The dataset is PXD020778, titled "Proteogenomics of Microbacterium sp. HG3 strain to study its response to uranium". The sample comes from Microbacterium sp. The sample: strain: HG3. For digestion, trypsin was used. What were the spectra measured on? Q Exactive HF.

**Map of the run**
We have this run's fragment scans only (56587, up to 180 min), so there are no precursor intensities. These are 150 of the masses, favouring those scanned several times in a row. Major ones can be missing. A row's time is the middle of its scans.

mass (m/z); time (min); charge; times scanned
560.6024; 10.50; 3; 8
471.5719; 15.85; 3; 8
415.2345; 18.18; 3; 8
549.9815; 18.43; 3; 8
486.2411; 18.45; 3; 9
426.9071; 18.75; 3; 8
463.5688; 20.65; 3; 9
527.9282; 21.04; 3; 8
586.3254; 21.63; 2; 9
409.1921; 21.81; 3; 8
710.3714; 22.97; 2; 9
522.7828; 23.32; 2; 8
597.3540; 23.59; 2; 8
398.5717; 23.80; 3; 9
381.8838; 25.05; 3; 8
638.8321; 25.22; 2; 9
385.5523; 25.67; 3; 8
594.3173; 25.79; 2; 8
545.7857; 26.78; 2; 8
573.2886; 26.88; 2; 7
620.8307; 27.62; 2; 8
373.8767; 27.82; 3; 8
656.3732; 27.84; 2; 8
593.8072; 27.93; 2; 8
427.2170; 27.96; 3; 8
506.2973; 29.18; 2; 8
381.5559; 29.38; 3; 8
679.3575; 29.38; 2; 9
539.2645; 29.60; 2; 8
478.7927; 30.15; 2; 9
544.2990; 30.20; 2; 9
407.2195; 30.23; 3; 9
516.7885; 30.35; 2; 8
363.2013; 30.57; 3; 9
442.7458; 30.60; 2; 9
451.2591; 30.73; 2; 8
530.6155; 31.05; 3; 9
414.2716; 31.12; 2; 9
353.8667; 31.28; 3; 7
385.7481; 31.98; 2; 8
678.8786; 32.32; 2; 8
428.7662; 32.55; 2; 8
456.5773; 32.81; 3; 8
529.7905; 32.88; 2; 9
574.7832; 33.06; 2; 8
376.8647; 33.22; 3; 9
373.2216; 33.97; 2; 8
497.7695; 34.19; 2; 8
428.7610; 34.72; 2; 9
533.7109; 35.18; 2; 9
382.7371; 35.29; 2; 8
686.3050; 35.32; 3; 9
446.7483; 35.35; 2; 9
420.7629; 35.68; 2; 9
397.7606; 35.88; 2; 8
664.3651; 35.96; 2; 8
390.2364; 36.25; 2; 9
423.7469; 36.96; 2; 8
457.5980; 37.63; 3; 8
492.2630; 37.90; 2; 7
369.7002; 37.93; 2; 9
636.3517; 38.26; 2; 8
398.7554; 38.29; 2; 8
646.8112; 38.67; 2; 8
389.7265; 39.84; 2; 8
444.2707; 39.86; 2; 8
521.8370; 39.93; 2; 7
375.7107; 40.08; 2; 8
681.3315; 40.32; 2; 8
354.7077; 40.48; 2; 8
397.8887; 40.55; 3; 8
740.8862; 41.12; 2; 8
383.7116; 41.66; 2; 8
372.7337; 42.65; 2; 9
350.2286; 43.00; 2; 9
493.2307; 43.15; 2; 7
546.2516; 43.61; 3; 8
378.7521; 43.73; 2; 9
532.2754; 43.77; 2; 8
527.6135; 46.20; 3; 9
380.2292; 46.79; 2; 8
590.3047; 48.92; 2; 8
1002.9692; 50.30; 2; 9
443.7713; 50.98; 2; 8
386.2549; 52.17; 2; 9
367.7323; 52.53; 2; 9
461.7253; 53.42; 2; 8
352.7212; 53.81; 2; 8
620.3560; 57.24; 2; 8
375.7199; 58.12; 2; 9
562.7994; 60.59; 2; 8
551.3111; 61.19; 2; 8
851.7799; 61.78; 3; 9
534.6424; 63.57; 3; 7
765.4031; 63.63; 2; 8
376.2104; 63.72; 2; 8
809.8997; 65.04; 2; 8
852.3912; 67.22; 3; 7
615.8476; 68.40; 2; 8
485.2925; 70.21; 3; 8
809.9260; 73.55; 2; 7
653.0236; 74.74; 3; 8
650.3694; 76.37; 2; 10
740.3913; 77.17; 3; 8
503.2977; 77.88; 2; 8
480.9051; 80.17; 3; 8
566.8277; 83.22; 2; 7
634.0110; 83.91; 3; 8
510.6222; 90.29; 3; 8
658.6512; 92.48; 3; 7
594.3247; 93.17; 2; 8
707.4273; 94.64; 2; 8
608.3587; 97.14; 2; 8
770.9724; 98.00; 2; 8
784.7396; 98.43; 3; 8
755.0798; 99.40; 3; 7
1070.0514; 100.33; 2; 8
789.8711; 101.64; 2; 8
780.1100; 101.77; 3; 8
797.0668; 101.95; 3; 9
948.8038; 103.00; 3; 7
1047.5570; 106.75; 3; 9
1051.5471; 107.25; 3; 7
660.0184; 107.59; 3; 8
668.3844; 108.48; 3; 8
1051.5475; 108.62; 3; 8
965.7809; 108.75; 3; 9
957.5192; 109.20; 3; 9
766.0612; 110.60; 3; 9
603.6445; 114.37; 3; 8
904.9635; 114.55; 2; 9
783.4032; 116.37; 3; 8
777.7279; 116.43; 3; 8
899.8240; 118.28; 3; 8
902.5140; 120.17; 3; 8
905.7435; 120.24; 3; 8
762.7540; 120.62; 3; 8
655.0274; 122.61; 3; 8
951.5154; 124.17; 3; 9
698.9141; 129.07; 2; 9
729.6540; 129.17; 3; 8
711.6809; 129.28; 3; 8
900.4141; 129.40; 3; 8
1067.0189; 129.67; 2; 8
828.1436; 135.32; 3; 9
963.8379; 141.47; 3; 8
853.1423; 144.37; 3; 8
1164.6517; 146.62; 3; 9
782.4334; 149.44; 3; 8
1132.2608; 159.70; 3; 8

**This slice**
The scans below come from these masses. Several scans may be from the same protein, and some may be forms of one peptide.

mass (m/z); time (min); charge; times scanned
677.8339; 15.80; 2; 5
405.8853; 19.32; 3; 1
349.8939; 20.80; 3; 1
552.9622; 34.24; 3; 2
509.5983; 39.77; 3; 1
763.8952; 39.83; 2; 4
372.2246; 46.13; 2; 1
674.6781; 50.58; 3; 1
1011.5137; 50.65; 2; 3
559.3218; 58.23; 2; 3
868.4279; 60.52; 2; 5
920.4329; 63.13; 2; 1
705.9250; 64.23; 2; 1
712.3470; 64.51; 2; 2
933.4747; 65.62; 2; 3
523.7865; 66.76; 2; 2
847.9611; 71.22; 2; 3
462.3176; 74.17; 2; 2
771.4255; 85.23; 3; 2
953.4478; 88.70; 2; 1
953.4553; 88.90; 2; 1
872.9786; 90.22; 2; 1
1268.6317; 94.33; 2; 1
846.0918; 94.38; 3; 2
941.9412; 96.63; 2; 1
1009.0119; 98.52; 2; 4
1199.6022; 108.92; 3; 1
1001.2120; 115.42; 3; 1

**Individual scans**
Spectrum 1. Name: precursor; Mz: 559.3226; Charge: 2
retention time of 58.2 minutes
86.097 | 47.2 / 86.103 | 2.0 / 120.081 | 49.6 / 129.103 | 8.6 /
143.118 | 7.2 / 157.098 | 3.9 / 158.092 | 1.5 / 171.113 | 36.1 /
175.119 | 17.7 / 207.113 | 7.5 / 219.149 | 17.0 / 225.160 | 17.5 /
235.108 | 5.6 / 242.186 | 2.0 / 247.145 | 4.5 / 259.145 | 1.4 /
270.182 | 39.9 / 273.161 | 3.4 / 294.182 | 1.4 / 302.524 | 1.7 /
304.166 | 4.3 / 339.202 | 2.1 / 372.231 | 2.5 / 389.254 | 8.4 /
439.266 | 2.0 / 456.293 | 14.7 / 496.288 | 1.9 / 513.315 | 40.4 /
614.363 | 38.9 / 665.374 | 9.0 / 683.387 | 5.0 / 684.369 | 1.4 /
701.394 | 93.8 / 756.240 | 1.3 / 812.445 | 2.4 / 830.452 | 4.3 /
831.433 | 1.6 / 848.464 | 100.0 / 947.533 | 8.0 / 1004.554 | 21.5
Fragment assignments:
y1: 175.119
y4: 456.293
y5: 513.315
y6: 614.363
y7: 701.394
y8: 848.464
y9: 947.533
y10: 1004.554
b2: 171.113
b3: 270.182
y1-NH3: 158.092
y4-NH3: 439.266
y5-NH3: 496.288
y7-H2O: 683.387
y7-NH3: 684.369
y8-NH3: 831.433
a2: 143.118
a3: 242.186
int(GV-CO): 129.103
int(GV): 157.098
int(FS-CO): 207.113
int(VF-CO): 219.149
int(FS): 235.108
int(VF): 247.145
int(GVF): 304.166
int(GPAI): 339.202
imm(L/I): 86.097
imm(F): 120.081
Best match: LGVFSTGPAIR, 99%
Source protein: Glycerol transporter (MTE01_05330, A0A4Y3QJ92, Microbacterium testaceum)

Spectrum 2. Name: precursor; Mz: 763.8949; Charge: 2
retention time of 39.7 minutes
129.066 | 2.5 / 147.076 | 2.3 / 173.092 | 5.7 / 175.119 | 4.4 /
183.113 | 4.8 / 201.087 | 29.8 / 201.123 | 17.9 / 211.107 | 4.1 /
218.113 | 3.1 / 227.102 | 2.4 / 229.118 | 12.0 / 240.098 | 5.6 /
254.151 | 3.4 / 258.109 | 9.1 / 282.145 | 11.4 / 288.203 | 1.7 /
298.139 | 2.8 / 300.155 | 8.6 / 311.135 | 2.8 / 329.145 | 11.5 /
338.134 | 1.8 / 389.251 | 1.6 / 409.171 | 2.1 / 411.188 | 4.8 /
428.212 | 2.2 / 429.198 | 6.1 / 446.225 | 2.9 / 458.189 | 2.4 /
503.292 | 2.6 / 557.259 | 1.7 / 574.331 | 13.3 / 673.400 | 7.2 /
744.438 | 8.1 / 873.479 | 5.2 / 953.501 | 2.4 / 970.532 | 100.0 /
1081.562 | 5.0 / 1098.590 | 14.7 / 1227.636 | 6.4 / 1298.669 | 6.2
Fragment assignments:
y1: 175.119
y2: 288.203
y3: 389.251
y4: 503.292
y5: 574.331
y6: 673.400
y7: 744.438
y8: 873.479
y9: 970.532
y10: 1098.590
y11: 1227.636
y12: 1298.669
b2: 229.118
b3: 300.155
b4: 429.198
b5: 557.259
y9-NH3: 953.501
y10-NH3: 1081.562
b2-H2O: 211.107
b3-H2O: 282.145
b4-H2O: 411.188
a2: 201.123
int(AE-CO): 173.092
int(AE): 201.087
int(PE): 227.102
int(EQ-H2O): 240.098
int(EQ): 258.109
int(PEA): 298.139
int(AEQ-H2O): 311.135
int(AEQ): 329.145
int(VAEQ): 428.212
Best match: EVAEQPEAVANTIR, 99%
Source protein: Glutamine--fructose-6-phosphate transaminase (Isomerizing) (glmS, A0ACD4B807, Microbacterium maritypicum)

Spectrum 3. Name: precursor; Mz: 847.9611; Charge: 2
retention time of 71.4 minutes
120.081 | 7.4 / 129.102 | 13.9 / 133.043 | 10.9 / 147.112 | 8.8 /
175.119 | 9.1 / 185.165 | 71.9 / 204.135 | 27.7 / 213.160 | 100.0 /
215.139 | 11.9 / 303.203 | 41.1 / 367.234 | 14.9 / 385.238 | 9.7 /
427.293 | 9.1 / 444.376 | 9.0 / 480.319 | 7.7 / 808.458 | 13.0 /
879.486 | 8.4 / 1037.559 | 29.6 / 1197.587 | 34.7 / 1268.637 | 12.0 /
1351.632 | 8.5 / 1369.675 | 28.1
Fragment assignments:
y1: 147.112
y2: 204.135
y3: 303.203
y8: 808.458
y9: 879.486
y11: 1037.559
y12: 1197.587
y13: 1268.637
y14: 1369.675
b2: 213.160
b4: 427.293
y1-H2O: 129.102
b5-H2O: 480.319
a2: 185.165
int(IT): 215.139
imm(C(cam)): 133.043
Best match: VIITAC(+57.02)GTASYAALVGK, 99%
Source protein: Glutamine--fructose-6-phosphate transaminase (Isomerizing) (glmS, A0ACD4B807, Microbacterium maritypicum)

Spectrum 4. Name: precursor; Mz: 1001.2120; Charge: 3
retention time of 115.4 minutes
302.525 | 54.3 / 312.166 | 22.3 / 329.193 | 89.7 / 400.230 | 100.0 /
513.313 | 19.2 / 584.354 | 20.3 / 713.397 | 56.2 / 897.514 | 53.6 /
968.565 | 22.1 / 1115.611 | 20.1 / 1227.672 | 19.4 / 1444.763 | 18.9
Fragment assignments:
y3: 329.193
y4: 400.230
y5: 513.313
y6: 584.354
y7: 713.397
y9: 897.514
y10: 968.565
y11: 1115.611
y3-NH3: 312.166
Best match: VGSGGVMLPNHSPLIVAEQFAALEALAPGR, 45%; else VGSGGVMLPNHSPLIVAEQFAALEAIAPGR, 45%
Source protein: a variant or close relative of LLM class flavin-dependent oxidoreductase (F6W70_01985, A0AAD3ZZA0, Microbacterium maritypicum)

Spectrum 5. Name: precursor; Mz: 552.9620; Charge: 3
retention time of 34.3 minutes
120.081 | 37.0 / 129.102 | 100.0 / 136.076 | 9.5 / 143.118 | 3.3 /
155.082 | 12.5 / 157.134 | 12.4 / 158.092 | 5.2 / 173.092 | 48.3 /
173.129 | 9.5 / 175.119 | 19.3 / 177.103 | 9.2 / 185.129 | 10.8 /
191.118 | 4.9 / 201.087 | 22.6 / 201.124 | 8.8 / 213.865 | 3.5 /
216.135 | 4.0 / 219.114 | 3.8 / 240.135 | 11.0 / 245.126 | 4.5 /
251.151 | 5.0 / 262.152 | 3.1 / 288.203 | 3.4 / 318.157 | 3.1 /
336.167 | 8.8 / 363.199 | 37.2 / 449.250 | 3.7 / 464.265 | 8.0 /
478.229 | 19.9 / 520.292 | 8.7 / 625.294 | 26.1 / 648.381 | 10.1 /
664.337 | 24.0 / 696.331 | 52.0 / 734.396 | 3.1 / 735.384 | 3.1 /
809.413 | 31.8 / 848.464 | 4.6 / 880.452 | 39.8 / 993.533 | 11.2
Fragment assignments:
y1: 175.119
y2: 262.152
y3: 363.199
y4: 478.229
y5: 625.294
y6: 696.331
y7: 809.413
y8: 880.452
y9: 993.533
b2: 201.087
b6: 664.337
b8: 848.464
y1-NH3: 158.092
y2-NH3: 245.126
a2: 173.092
int(LA-CO): 157.134
int(LA): 185.129
int(AF-CO): 191.118
int(AF): 219.114
int(HL): 251.151
int(PTH-H2O): 318.157
int(PTH): 336.167
int(PTHL): 449.250
int(KPTH): 464.265
imm(F): 120.081
Best match: AEKPTHLAIAFDTSR, 99%

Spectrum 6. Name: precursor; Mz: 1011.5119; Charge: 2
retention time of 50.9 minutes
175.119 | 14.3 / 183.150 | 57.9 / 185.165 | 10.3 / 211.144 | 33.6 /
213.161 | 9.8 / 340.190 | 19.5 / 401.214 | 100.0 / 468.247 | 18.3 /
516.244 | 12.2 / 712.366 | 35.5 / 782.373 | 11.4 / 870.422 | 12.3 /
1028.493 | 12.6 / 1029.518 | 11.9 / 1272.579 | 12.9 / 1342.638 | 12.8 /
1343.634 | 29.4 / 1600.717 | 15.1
Fragment assignments:
y1: 175.119
y3: 401.214
y4: 516.244
y6: 712.366
y8: 870.422
y10: 1028.493
y13: 1342.638
b2: 213.161
a2: 185.165
int(PI-CO): 183.150
int(PI): 211.144
int(PIE): 340.190
int(PIEQ): 468.247
Best match: LVPIEQAQDGTGTPVDPER, 90%

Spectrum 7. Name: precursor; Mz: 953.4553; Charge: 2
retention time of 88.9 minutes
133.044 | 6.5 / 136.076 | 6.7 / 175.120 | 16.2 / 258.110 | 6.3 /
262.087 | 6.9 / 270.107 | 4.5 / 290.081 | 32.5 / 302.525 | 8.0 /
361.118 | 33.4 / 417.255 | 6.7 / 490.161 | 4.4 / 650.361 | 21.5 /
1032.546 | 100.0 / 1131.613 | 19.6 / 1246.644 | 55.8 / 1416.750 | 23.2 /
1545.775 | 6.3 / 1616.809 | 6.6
Fragment assignments:
y1: 175.120
y6: 650.361
y10: 1032.546
y11: 1131.613
y12: 1246.644
y14: 1416.750
b2: 290.081
b3: 361.118
b4: 490.161
a1: 133.044
a2: 262.087
int(AEG): 258.110
Best match: C(+57.02)EAEGIDVPVADVAASFR, 90%

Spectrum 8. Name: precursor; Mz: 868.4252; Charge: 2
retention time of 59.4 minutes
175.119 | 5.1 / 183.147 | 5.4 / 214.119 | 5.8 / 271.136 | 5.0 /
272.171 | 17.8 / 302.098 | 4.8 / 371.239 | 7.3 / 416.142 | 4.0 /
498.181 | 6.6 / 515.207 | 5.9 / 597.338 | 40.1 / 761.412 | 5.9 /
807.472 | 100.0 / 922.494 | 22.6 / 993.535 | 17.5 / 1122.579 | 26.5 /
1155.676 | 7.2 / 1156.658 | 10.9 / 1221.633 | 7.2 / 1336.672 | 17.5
Fragment assignments:
y1: 175.119
y2: 272.171
y3: 371.239
y5: 597.338
y7: 807.472
y8: 922.494
y9: 993.535
y10: 1122.579
y11: 1221.633
y12: 1336.672
b2: 214.119
b3: 271.136
b5: 515.207
b5-NH3: 498.181
int(GED): 302.098
int(NGED): 416.142
Best match: VNGEDVEADPLPEVPR, 99%

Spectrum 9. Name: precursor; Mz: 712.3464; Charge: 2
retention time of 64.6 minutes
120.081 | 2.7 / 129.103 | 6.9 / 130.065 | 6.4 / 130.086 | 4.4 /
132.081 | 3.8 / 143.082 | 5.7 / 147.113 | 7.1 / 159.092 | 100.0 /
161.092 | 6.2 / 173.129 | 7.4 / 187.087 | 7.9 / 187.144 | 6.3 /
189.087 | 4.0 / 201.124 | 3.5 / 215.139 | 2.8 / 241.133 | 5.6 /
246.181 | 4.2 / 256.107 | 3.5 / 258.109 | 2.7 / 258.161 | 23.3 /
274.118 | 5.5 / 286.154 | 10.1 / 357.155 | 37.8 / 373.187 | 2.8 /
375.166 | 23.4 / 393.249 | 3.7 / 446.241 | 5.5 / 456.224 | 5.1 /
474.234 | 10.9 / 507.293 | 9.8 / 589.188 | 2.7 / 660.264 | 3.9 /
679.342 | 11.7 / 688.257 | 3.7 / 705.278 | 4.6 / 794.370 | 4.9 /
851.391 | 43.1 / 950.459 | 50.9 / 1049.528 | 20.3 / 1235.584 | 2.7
Fragment assignments:
y1: 147.113
y2: 246.181
y3: 393.249
y4: 507.293
y6: 679.342
y7: 794.370
y8: 851.391
y9: 950.459
y10: 1049.528
b2: 189.087
b3: 375.166
b4: 474.234
y1-H2O: 129.103
y1-NH3: 130.086
b3-H2O: 357.155
b4-H2O: 456.224
a2: 161.092
a4: 446.241
int(SW-H2O): 256.107
int(WV-CO): 258.161
int(SW): 274.118
int(WV): 286.154
int(SWV): 373.187
imm(F): 120.081
imm(W): 159.092
Best match: TSWVVGDGDNFVK, 99%

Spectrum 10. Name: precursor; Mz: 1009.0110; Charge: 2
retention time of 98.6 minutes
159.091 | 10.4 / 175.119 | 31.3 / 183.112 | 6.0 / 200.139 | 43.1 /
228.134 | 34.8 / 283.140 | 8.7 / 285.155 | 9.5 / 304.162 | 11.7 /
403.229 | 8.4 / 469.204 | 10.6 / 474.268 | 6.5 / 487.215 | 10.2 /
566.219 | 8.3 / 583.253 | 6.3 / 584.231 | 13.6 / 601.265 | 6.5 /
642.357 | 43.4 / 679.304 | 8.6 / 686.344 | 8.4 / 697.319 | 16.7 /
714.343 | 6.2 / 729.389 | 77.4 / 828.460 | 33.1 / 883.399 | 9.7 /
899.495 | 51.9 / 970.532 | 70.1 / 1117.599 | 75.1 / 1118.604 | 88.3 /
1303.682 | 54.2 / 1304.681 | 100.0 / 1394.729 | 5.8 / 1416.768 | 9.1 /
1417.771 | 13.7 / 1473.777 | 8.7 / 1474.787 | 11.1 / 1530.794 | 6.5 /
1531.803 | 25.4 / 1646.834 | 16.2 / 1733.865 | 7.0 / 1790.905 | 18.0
Fragment assignments:
y1: 175.119
y2: 304.162
y3: 403.229
y4: 474.268
y6: 642.357
y7: 729.389
y8: 828.460
y9: 899.495
y10: 970.532
y11: 1117.599
y12: 1303.682
y13: 1416.768
y14: 1473.777
y15: 1530.794
b2: 228.134
b3: 285.155
b5: 487.215
b8: 714.343
b5-H2O: 469.204
b7-H2O: 583.253
b7-NH3: 584.231
b8-NH3: 697.319
b9-NH3: 883.399
a2: 200.139
a8: 686.344
imm(W): 159.091
y11 isotope: 1118.604
y13 isotope: 1417.771
y14 isotope: 1474.787
Best match: NLGSDGGLWFAAVSPAAVER, 99%

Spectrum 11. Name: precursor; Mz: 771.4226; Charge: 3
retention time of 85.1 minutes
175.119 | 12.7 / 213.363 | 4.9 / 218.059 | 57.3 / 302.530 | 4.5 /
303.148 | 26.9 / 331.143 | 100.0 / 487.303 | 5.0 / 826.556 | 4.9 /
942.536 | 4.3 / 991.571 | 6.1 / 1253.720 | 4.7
Fragment assignments:
y1: 175.119
y5: 487.303
y8: 826.556
y12: 1253.720
y19++: 991.571
b2: 218.059
b3: 331.143
a3: 303.148
Best match: C(+57.02)GIVGYVGPRPSQDILLAGLAR, 90%
Source protein: Glutamine--fructose-6-phosphate transaminase (Isomerizing) (glmS, A0ACD4B807, Microbacterium maritypicum)

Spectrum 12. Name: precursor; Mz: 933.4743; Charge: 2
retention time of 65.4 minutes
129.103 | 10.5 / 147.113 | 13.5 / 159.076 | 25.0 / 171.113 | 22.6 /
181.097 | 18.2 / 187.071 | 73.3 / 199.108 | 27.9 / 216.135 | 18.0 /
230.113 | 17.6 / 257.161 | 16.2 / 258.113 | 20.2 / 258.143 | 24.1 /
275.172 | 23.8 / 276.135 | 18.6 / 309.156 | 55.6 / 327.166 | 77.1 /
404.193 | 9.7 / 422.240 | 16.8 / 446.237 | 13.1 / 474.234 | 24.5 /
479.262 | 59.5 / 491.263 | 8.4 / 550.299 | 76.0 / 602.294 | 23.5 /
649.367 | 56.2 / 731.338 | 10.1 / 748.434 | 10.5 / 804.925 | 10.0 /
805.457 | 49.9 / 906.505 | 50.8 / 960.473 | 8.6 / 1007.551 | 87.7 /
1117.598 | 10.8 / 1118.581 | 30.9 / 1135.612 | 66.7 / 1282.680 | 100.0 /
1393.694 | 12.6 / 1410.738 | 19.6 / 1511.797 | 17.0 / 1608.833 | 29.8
Fragment assignments:
y1: 147.113
y2: 275.172
y3: 422.240
y4: 479.262
y5: 550.299
y6: 649.367
y7: 748.434
y8: 805.457
y9: 906.505
y10: 1007.551
y11: 1135.612
y12: 1282.680
y13: 1410.738
y14: 1511.797
y15: 1608.833
y15++: 804.925
b2: 187.071
b7: 731.338
y1-H2O: 129.103
y2-H2O: 257.161
y2-NH3: 258.143
y11-H2O: 1117.598
y11-NH3: 1118.581
a2: 159.076
a3: 230.113
int(VA): 171.113
int(PT-H2O): 181.097
int(PT): 199.108
int(QF): 276.135
int(PTQ-H2O): 309.156
int(PTQ): 327.166
int(QFQ): 404.193
int(PTQF): 474.234
int(PTQFQ): 602.294
Best match: DAAPTQFQTTGVVAGFQK, 99%

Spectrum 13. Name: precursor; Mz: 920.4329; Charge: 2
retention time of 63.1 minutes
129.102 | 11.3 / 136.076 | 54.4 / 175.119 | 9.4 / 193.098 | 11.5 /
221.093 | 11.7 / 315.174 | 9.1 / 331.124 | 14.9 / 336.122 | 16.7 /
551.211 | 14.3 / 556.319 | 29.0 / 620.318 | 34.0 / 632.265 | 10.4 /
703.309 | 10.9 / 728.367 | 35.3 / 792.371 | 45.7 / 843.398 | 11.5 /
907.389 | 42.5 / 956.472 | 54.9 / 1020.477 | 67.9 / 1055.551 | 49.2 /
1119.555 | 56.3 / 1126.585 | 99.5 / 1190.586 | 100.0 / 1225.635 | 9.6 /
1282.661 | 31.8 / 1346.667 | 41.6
Fragment assignments:
y1: 175.119
y6: 620.318
y8: 792.371
y9: 907.389
y10: 1020.477
y11: 1119.555
y12: 1190.586
y14: 1346.667
b2: 221.093
b3: 336.122
b6: 551.211
y6-CH4SO: 556.319
y8-CH4SO: 728.367
y9-CH4SO: 843.398
y11-CH4SO: 1055.551
y12-CH4SO: 1126.585
b7-H2O: 632.265
b8-H2O: 703.309
a2: 193.098
int(DSAG): 331.124
imm(Y): 136.076
Best match: GYDSAGVAVIDGDGALGM(+15.99)R, 99%
Source protein: Glutamine--fructose-6-phosphate transaminase (Isomerizing) (glmS, A0ACD4B807, Microbacterium maritypicum)

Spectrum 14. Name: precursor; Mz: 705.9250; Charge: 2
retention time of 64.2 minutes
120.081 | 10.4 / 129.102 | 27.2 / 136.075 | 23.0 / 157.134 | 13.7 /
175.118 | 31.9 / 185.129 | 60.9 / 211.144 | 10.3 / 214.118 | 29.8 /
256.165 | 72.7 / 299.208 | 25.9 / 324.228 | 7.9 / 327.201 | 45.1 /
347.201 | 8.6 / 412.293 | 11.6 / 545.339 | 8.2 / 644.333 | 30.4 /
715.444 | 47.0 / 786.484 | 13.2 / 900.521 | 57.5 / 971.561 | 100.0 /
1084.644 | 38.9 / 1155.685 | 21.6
Fragment assignments:
y1: 175.118
y3: 347.201
y5: 545.339
y7: 715.444
y8: 786.484
y9: 900.521
y10: 971.561
y11: 1084.644
y12: 1155.685
b2: 185.129
b3: 256.165
b4: 327.201
a2: 157.134
a4: 299.208
int(AAA): 214.118
Best match: LAAALANAGIVVTAR, 95%; else LAAALANAGLVVTAR, 5%
Source protein: Aminotransferase class V-fold PLP-dependent enzyme (PWF71_11340, A0AAJ5V9N8, Microbacterium maritypicum)

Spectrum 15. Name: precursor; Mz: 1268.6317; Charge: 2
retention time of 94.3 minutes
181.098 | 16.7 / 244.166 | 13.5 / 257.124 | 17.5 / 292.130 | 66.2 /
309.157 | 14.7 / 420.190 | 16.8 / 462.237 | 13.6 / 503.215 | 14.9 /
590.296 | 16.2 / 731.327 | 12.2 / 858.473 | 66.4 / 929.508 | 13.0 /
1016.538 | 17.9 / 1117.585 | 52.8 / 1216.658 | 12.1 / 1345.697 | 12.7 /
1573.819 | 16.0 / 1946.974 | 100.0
Fragment assignments:
y2: 244.166
y7: 858.473
y8: 929.508
y9: 1016.538
y10: 1117.585
y11: 1216.658
y12: 1345.697
y14: 1573.819
y17: 1946.974
b4: 462.237
b5: 590.296
int(QQ): 257.124
int(YQ): 292.130
int(YQQ): 420.190
int(PFEE): 503.215
int(PFEEVE): 731.327
Best match: AVYQQPFEEVEVTSAPELFQPK, 90%

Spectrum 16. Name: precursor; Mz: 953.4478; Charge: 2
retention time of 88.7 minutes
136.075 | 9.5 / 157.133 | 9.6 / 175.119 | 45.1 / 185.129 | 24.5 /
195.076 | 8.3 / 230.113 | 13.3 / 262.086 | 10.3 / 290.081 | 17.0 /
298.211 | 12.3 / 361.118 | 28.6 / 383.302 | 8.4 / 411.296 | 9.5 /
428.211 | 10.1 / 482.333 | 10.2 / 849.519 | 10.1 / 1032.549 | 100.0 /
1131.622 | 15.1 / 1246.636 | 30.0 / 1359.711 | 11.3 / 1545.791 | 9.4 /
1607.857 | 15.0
The same precursor as scan 7 and at about the same time. Shared peaks include scan 7's b2, b3, y1, y10, y11 and y12.
Fragment assignments:
y1: 175.119
y10: 1032.549
y11: 1131.622
y12: 1246.636
y13: 1359.711
y15: 1545.791
b2: 290.081
b3: 361.118
a2: 262.086
int(AAS): 230.113
Best match: C(+57.02)EAEGIDVPVADVAASFR, 90%

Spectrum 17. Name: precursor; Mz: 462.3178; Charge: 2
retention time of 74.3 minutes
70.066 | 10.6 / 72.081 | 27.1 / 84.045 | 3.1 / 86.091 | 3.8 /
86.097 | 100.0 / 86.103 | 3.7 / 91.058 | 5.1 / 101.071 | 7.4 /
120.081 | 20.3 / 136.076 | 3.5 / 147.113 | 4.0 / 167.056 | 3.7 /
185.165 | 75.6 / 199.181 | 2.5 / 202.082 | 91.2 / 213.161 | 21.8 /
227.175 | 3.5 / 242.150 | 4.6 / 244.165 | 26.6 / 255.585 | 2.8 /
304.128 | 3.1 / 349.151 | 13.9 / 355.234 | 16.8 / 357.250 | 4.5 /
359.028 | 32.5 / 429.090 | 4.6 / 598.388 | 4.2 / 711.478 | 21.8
Fragment assignments:
y1: 147.113
y2: 244.165
y3: 357.250
y5: 598.388
y6: 711.478
b2: 213.161
a2: 185.165
int(LL-CO): 199.181
int(LL): 227.175
int(LQ): 242.150
int(LLQ): 355.234
imm(P): 70.066
imm(V): 72.081
imm(Q-NH3): 84.045
imm(L/I): 86.097
imm(Q): 101.071
Best match: LVLLQLPK, 99%

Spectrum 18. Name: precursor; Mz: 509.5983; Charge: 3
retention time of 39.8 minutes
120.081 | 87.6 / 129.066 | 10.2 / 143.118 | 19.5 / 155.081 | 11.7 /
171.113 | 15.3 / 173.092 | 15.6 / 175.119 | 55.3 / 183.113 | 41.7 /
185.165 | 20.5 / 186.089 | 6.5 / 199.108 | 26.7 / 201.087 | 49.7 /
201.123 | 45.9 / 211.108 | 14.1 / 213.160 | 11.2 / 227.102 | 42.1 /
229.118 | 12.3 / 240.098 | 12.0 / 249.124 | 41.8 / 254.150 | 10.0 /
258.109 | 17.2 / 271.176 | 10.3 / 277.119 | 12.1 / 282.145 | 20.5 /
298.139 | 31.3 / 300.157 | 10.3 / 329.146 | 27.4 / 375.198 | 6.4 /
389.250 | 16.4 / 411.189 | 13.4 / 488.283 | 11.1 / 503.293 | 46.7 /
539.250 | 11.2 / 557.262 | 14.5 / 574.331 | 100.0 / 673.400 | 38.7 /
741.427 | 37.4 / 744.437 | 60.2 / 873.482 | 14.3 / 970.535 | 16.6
The same neutral mass as scan 2, in a different charge state and at about the same time. Recurring here: scan 2's y1, y3, y4, y5, y6, y7, y8 and y9.
Fragment assignments:
y1: 175.119
y3: 389.250
y4: 503.293
y5: 574.331
y6: 673.400
y7: 744.437
y8: 873.482
y9: 970.535
b2: 229.118
b3: 300.157
b5: 557.262
y2-NH3: 271.176
b2-H2O: 211.108
b3-H2O: 282.145
b4-H2O: 411.189
b5-H2O: 539.250
a2: 201.123
int(VA-CO): 143.118
int(VA): 171.113
int(AE-CO): 173.092
int(AN): 186.089
int(PE-CO): 199.108
int(AE): 201.087
int(PE): 227.102
int(EQ-H2O): 240.098
int(EQ): 258.109
int(PEA): 298.139
int(AEQ): 329.146
Best match: EVAEQPEAVANTIR, 99%
Source protein: Glutamine--fructose-6-phosphate transaminase (Isomerizing) (glmS, A0ACD4B807, Microbacterium maritypicum)

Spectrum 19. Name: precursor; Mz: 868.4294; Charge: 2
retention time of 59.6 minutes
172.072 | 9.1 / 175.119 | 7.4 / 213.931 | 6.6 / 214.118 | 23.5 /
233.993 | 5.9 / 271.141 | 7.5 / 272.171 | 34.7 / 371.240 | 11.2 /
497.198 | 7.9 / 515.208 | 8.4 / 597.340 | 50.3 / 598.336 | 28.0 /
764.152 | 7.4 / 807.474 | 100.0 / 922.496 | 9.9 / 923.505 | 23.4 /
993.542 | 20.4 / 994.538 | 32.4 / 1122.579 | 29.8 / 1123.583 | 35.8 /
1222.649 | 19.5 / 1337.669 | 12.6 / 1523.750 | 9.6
Same precursor as scan 8 and at about the same time. Recurring here: scan 8's y1, y2, y3, y5, y7, y8, y9 and y10.
Fragment assignments:
y1: 175.119
y2: 272.171
y3: 371.240
y5: 597.340
y7: 807.474
y8: 922.496
y9: 993.542
y10: 1122.579
b2: 214.118
b3: 271.141
b5: 515.208
b5-H2O: 497.198
int(NG): 172.072
y10 isotope: 1123.583
Best match: VNGEDVEADPLPEVPR, 99%

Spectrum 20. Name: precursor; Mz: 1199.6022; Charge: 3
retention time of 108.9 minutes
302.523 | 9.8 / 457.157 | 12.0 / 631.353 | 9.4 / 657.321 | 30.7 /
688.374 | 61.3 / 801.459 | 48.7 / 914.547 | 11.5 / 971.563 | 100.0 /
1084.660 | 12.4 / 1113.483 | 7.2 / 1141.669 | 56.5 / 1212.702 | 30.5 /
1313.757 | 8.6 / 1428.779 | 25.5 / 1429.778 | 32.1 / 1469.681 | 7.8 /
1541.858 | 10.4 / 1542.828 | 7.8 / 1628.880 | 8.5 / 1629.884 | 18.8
Fragment assignments:
y6: 631.353
y7: 688.374
y8: 801.459
y9: 914.547
y10: 971.563
y11: 1084.660
y12: 1141.669
y13: 1212.702
y14: 1313.757
y15: 1428.779
y16: 1541.858
y17: 1628.880
b6: 657.321
b10: 1113.483
b14: 1469.681
int(DPED): 457.157
y15 isotope: 1429.778
Best match: PKNTTDPEDDSLGVLDEAASLDTAGIGILGGTAQVR, 90%

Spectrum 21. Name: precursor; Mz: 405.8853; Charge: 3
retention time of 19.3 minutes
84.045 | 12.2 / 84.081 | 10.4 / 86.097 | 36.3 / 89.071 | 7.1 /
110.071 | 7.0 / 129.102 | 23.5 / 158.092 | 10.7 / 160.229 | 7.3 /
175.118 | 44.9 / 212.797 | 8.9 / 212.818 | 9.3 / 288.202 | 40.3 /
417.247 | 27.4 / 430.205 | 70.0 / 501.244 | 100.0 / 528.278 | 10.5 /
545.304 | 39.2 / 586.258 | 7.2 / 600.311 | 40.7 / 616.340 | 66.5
Fragment assignments:
y1: 175.118
y2: 288.202
y3: 417.247
y4: 545.304
y5: 616.340
b3++: 158.092
b4: 430.205
b5: 501.244
b6: 600.311
y4-NH3: 528.278
imm(E-H2O): 84.045
imm(L/I): 86.097
Best match: SRADAVAQELR, 99%

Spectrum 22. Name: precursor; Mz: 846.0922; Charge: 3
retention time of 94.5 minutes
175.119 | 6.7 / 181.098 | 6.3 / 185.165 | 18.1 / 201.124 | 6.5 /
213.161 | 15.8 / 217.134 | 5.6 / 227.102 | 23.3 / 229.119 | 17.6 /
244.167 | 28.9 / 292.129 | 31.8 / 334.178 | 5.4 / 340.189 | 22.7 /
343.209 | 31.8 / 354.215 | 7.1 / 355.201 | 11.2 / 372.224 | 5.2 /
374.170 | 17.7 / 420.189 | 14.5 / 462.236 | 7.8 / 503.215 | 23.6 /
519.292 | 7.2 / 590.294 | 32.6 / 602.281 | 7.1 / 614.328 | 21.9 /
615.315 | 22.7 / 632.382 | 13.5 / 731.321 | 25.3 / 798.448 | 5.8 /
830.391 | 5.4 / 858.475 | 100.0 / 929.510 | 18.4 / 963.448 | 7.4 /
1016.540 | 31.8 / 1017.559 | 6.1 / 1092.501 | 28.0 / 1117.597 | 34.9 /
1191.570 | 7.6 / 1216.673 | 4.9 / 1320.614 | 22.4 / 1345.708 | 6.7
Same neutral mass as scan 15, at another charge and at about the same time. Shared peaks include that scan's b5, y2, y7, y8, y9, y10, y11 and y12.
Fragment assignments:
y2: 244.167
y3: 372.224
y4: 519.292
y5: 632.382
y7: 858.475
y8: 929.510
y9: 1016.540
y10: 1117.597
y11: 1216.673
y12: 1345.708
b3: 334.178
b4: 462.236
b5: 590.294
b8: 963.448
b9: 1092.501
b10: 1191.570
b11: 1320.614
y3-H2O: 354.215
y3-NH3: 355.201
int(VT): 201.124
int(PE): 227.102
int(EV): 229.119
int(YQ): 292.129
int(PEL): 340.189
int(PFE): 374.170
int(YQQ): 420.189
int(PFEE): 503.215
int(PFEEV): 602.281
int(PELFQ): 615.315
int(PFEEVE): 731.321
Best match: AVYQQPFEEVEVTSAPELFQPK, 99%

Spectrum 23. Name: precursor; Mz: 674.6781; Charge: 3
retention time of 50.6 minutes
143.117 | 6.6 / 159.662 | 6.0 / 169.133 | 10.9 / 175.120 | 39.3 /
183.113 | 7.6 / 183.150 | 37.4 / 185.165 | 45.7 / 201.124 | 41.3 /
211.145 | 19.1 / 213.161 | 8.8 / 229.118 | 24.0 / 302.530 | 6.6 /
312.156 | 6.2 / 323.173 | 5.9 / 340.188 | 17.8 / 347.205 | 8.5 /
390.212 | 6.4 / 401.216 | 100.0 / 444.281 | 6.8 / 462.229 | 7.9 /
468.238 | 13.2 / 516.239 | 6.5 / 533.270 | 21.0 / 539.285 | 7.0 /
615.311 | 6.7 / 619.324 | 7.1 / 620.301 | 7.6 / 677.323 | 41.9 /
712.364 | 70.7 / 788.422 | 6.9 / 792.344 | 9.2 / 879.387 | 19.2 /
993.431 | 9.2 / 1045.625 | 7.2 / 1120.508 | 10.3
The same neutral mass as scan 6, at another charge and at about the same time. The peaks in common include scan 6's b2, y1, y3, y4 and y6.
Fragment assignments:
y1: 175.120
y3: 401.216
y4: 516.239
y5: 615.311
y6: 712.364
b2: 213.161
a2: 185.165
int(PI-CO): 183.150
int(PI): 211.145
int(PVD): 312.156
int(PIE): 340.188
int(PIEQA): 539.285
Best match: LVPIEQAQDGTGTPVDPER, 90%

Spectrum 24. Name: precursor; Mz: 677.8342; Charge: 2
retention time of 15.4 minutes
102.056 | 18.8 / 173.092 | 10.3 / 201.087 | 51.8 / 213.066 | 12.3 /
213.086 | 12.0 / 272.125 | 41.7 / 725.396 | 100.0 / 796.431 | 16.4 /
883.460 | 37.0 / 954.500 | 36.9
Fragment assignments:
y7: 725.396
y8: 796.431
y9: 883.460
y10: 954.500
b2: 201.087
b3: 272.125
a1: 102.056
a2: 173.092
Best match: EAAEASAPAPEGVR, 90%

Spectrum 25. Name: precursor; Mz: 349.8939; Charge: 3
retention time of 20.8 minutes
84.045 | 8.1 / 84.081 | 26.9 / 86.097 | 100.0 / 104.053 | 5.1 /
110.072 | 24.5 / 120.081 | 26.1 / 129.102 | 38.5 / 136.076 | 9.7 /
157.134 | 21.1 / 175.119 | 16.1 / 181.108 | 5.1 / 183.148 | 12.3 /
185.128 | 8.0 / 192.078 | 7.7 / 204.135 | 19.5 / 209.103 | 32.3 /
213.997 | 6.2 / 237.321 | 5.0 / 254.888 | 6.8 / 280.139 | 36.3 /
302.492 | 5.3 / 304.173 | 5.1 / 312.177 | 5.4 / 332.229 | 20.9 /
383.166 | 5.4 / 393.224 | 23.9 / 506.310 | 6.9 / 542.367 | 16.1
Fragment assignments:
y2: 204.135
y3: 332.229
y5: 542.367
b2: 209.103
b3: 280.139
b4: 393.224
b5: 506.310
y1-H2O: 129.102
a2: 181.108
int(AI-CO): 157.134
int(AI): 185.128
imm(K-NH3): 84.081
imm(L/I): 86.097
imm(H): 110.072
Best match: AHAILPIKGK, 99%
Source protein: Glycerol transporter (MTE01_05330, A0A4Y3QJ92, Microbacterium testaceum)

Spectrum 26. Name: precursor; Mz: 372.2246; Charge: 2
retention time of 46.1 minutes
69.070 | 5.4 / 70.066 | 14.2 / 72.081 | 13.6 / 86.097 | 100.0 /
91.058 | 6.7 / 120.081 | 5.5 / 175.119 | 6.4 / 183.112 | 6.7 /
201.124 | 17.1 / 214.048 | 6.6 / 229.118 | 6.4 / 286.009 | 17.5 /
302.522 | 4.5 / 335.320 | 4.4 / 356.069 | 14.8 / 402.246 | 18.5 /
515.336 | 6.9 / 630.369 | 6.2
Fragment assignments:
y1: 175.119
y4: 402.246
y5: 515.336
y6: 630.369
b2: 229.118
a2: 201.124
imm(L/I): 86.097
Best match: IDLGLGR, 80%; else IDLGIGR, 15%
Source protein: LLM class flavin-dependent oxidoreductase (F6W70_01985, A0AAD3ZZA0, Microbacterium maritypicum)

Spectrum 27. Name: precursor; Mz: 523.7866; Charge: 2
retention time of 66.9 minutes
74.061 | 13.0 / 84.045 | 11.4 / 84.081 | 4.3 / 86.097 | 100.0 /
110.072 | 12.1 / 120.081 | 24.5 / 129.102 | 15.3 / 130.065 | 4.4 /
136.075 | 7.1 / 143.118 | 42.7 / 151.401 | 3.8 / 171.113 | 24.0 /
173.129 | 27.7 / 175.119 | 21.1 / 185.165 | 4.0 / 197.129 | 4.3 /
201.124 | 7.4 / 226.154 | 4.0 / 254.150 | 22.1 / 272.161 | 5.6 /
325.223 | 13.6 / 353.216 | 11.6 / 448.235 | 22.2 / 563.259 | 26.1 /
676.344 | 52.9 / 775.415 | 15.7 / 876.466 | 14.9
Fragment assignments:
y1: 175.119
y4: 448.235
y5: 563.259
y6: 676.344
y7: 775.415
y8: 876.466
b2: 171.113
b3: 272.161
b3-H2O: 254.150
b4-H2O: 353.216
a2: 143.118
int(TV-CO): 173.129
int(TV): 201.124
imm(T): 74.061
imm(L/I): 86.097
Best match: GLTVLDAMAR, 99%

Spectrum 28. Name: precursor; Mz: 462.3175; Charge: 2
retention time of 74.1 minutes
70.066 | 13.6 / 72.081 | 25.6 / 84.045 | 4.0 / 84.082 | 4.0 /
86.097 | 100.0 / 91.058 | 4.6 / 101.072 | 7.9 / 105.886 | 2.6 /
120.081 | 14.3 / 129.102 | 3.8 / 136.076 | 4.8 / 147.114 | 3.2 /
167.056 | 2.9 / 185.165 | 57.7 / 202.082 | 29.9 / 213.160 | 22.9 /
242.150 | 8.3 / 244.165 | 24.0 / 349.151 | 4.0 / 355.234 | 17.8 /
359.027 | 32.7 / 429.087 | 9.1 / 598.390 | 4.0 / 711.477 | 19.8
The same precursor as scan 17 and at about the same time. Recurring here: that scan's b2, y1, y2, y5 and y6.
Fragment assignments:
y1: 147.114
y2: 244.165
y5: 598.390
y6: 711.477
b2: 213.160
y1-H2O: 129.102
a2: 185.165
int(LQ): 242.150
int(LLQ): 355.234
imm(P): 70.066
imm(V): 72.081
imm(Q-NH3): 84.045
imm(K-NH3): 84.082
imm(L/I): 86.097
imm(Q): 101.072
Best match: LVLLQLPK, 99%

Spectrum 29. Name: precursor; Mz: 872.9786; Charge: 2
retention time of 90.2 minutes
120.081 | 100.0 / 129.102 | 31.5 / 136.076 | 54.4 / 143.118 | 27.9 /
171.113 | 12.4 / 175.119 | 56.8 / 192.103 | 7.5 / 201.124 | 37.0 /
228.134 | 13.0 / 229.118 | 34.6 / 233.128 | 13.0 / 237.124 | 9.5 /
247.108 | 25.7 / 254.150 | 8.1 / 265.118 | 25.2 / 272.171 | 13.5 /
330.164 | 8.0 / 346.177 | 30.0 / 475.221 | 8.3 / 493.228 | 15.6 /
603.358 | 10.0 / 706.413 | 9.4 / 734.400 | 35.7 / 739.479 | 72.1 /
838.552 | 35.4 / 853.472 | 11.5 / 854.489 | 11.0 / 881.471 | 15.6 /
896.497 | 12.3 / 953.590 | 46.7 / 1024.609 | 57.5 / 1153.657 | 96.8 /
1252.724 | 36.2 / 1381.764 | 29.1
Fragment assignments:
y1: 175.119
y7: 739.479
y8: 838.552
y9: 953.590
y10: 1024.609
y11: 1153.657
y12: 1252.724
y13: 1381.764
b2: 265.118
b4: 493.228
b2-H2O: 247.108
b3-H2O: 346.177
b4-H2O: 475.221
a2: 237.124
int(AV-CO): 143.118
int(AV): 171.113
int(TV): 201.124
int(VE): 229.118
int(TVE): 330.164
imm(Y): 136.076
Best match: YTVEVEADVPLIAAVR, 99%

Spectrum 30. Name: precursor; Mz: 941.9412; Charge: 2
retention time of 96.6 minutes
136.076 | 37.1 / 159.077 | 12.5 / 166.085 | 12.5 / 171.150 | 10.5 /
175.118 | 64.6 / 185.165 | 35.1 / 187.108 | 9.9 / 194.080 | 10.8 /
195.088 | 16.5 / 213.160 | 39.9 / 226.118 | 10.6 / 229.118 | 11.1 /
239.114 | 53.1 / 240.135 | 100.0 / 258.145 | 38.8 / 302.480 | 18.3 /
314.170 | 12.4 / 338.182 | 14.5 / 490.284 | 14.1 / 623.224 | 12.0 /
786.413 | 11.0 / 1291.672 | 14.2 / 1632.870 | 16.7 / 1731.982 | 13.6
Fragment assignments: none made
Best match: unassigned

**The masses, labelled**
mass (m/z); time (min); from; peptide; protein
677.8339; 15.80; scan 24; EAAEASAPAPEGVR; -
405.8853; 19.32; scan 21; SRADAVAQELR; -
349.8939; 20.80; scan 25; AHAILPIKGK; Glycerol transporter (A0A4Y3QJ92)
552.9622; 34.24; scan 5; AEKPTHLAIAFDTSR; -
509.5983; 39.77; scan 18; EVAEQPEAVANTIR; glmS
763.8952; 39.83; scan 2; EVAEQPEAVANTIR; glmS
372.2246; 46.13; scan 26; IDLGLGR (I or L uncertain); LLM class flavin-dependent oxidoreductase (A0AAD3ZZA0)
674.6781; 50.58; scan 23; LVPIEQAQDGTGTPVDPER; -
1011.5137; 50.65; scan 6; LVPIEQAQDGTGTPVDPER; -
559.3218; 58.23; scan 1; LGVFSTGPAIR; Glycerol transporter (A0A4Y3QJ92)
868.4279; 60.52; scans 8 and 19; VNGEDVEADPLPEVPR; -
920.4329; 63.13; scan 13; GYDSAGVAVIDGDGALGM(+15.99)R; glmS
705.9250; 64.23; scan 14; LAAALANAGIVVTAR; Aminotransferase class V-fold PLP-dependent enzyme (A0AAJ5V9N8)
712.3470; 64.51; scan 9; TSWVVGDGDNFVK; -
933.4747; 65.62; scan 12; DAAPTQFQTTGVVAGFQK; -
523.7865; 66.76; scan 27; GLTVLDAMAR; -
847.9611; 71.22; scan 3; VIITAC(+57.02)GTASYAALVGK; glmS
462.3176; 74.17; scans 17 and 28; LVLLQLPK; -
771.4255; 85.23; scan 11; C(+57.02)GIVGYVGPRPSQDILLAGLAR; glmS
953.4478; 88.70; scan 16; C(+57.02)EAEGIDVPVADVAASFR; -
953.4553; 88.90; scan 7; C(+57.02)EAEGIDVPVADVAASFR; -
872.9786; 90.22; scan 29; YTVEVEADVPLIAAVR; -
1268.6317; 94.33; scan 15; AVYQQPFEEVEVTSAPELFQPK; -
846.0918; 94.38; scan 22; AVYQQPFEEVEVTSAPELFQPK; -
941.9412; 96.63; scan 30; unlabelled; -
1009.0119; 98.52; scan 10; NLGSDGGLWFAAVSPAAVER; -
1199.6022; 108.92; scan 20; PKNTTDPEDDSLGVLDEAASLDTAGIGILGGTAQVR; -
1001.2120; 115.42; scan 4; VGSGGVMLPNHSPLIVAEQFAALEALAPGR (I or L uncertain); a variant or close relative of LLM class flavin-dependent oxidoreductase (A0AAD3ZZA0)

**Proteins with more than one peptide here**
- Scans 1 and 25: 2 peptides of Glycerol transporter (MTE01_05330, A0A4Y3QJ92, Microbacterium testaceum). These scans cover residues 123-133 and 208-217 of its 251 residues.
- Scans 2, 3, 11, 13 and 18: 4 peptides of Glutamine--fructose-6-phosphate transaminase (Isomerizing) (glmS, A0ACD4B807, Microbacterium maritypicum). These scans cover residues 2-23, 28-46, 260-273 and 299-315 of its 615 residues.
- Scans 4 and 26: 2 peptides of LLM class flavin-dependent oxidoreductase (F6W70_01985, A0AAD3ZZA0, Microbacterium maritypicum) or of its close relatives.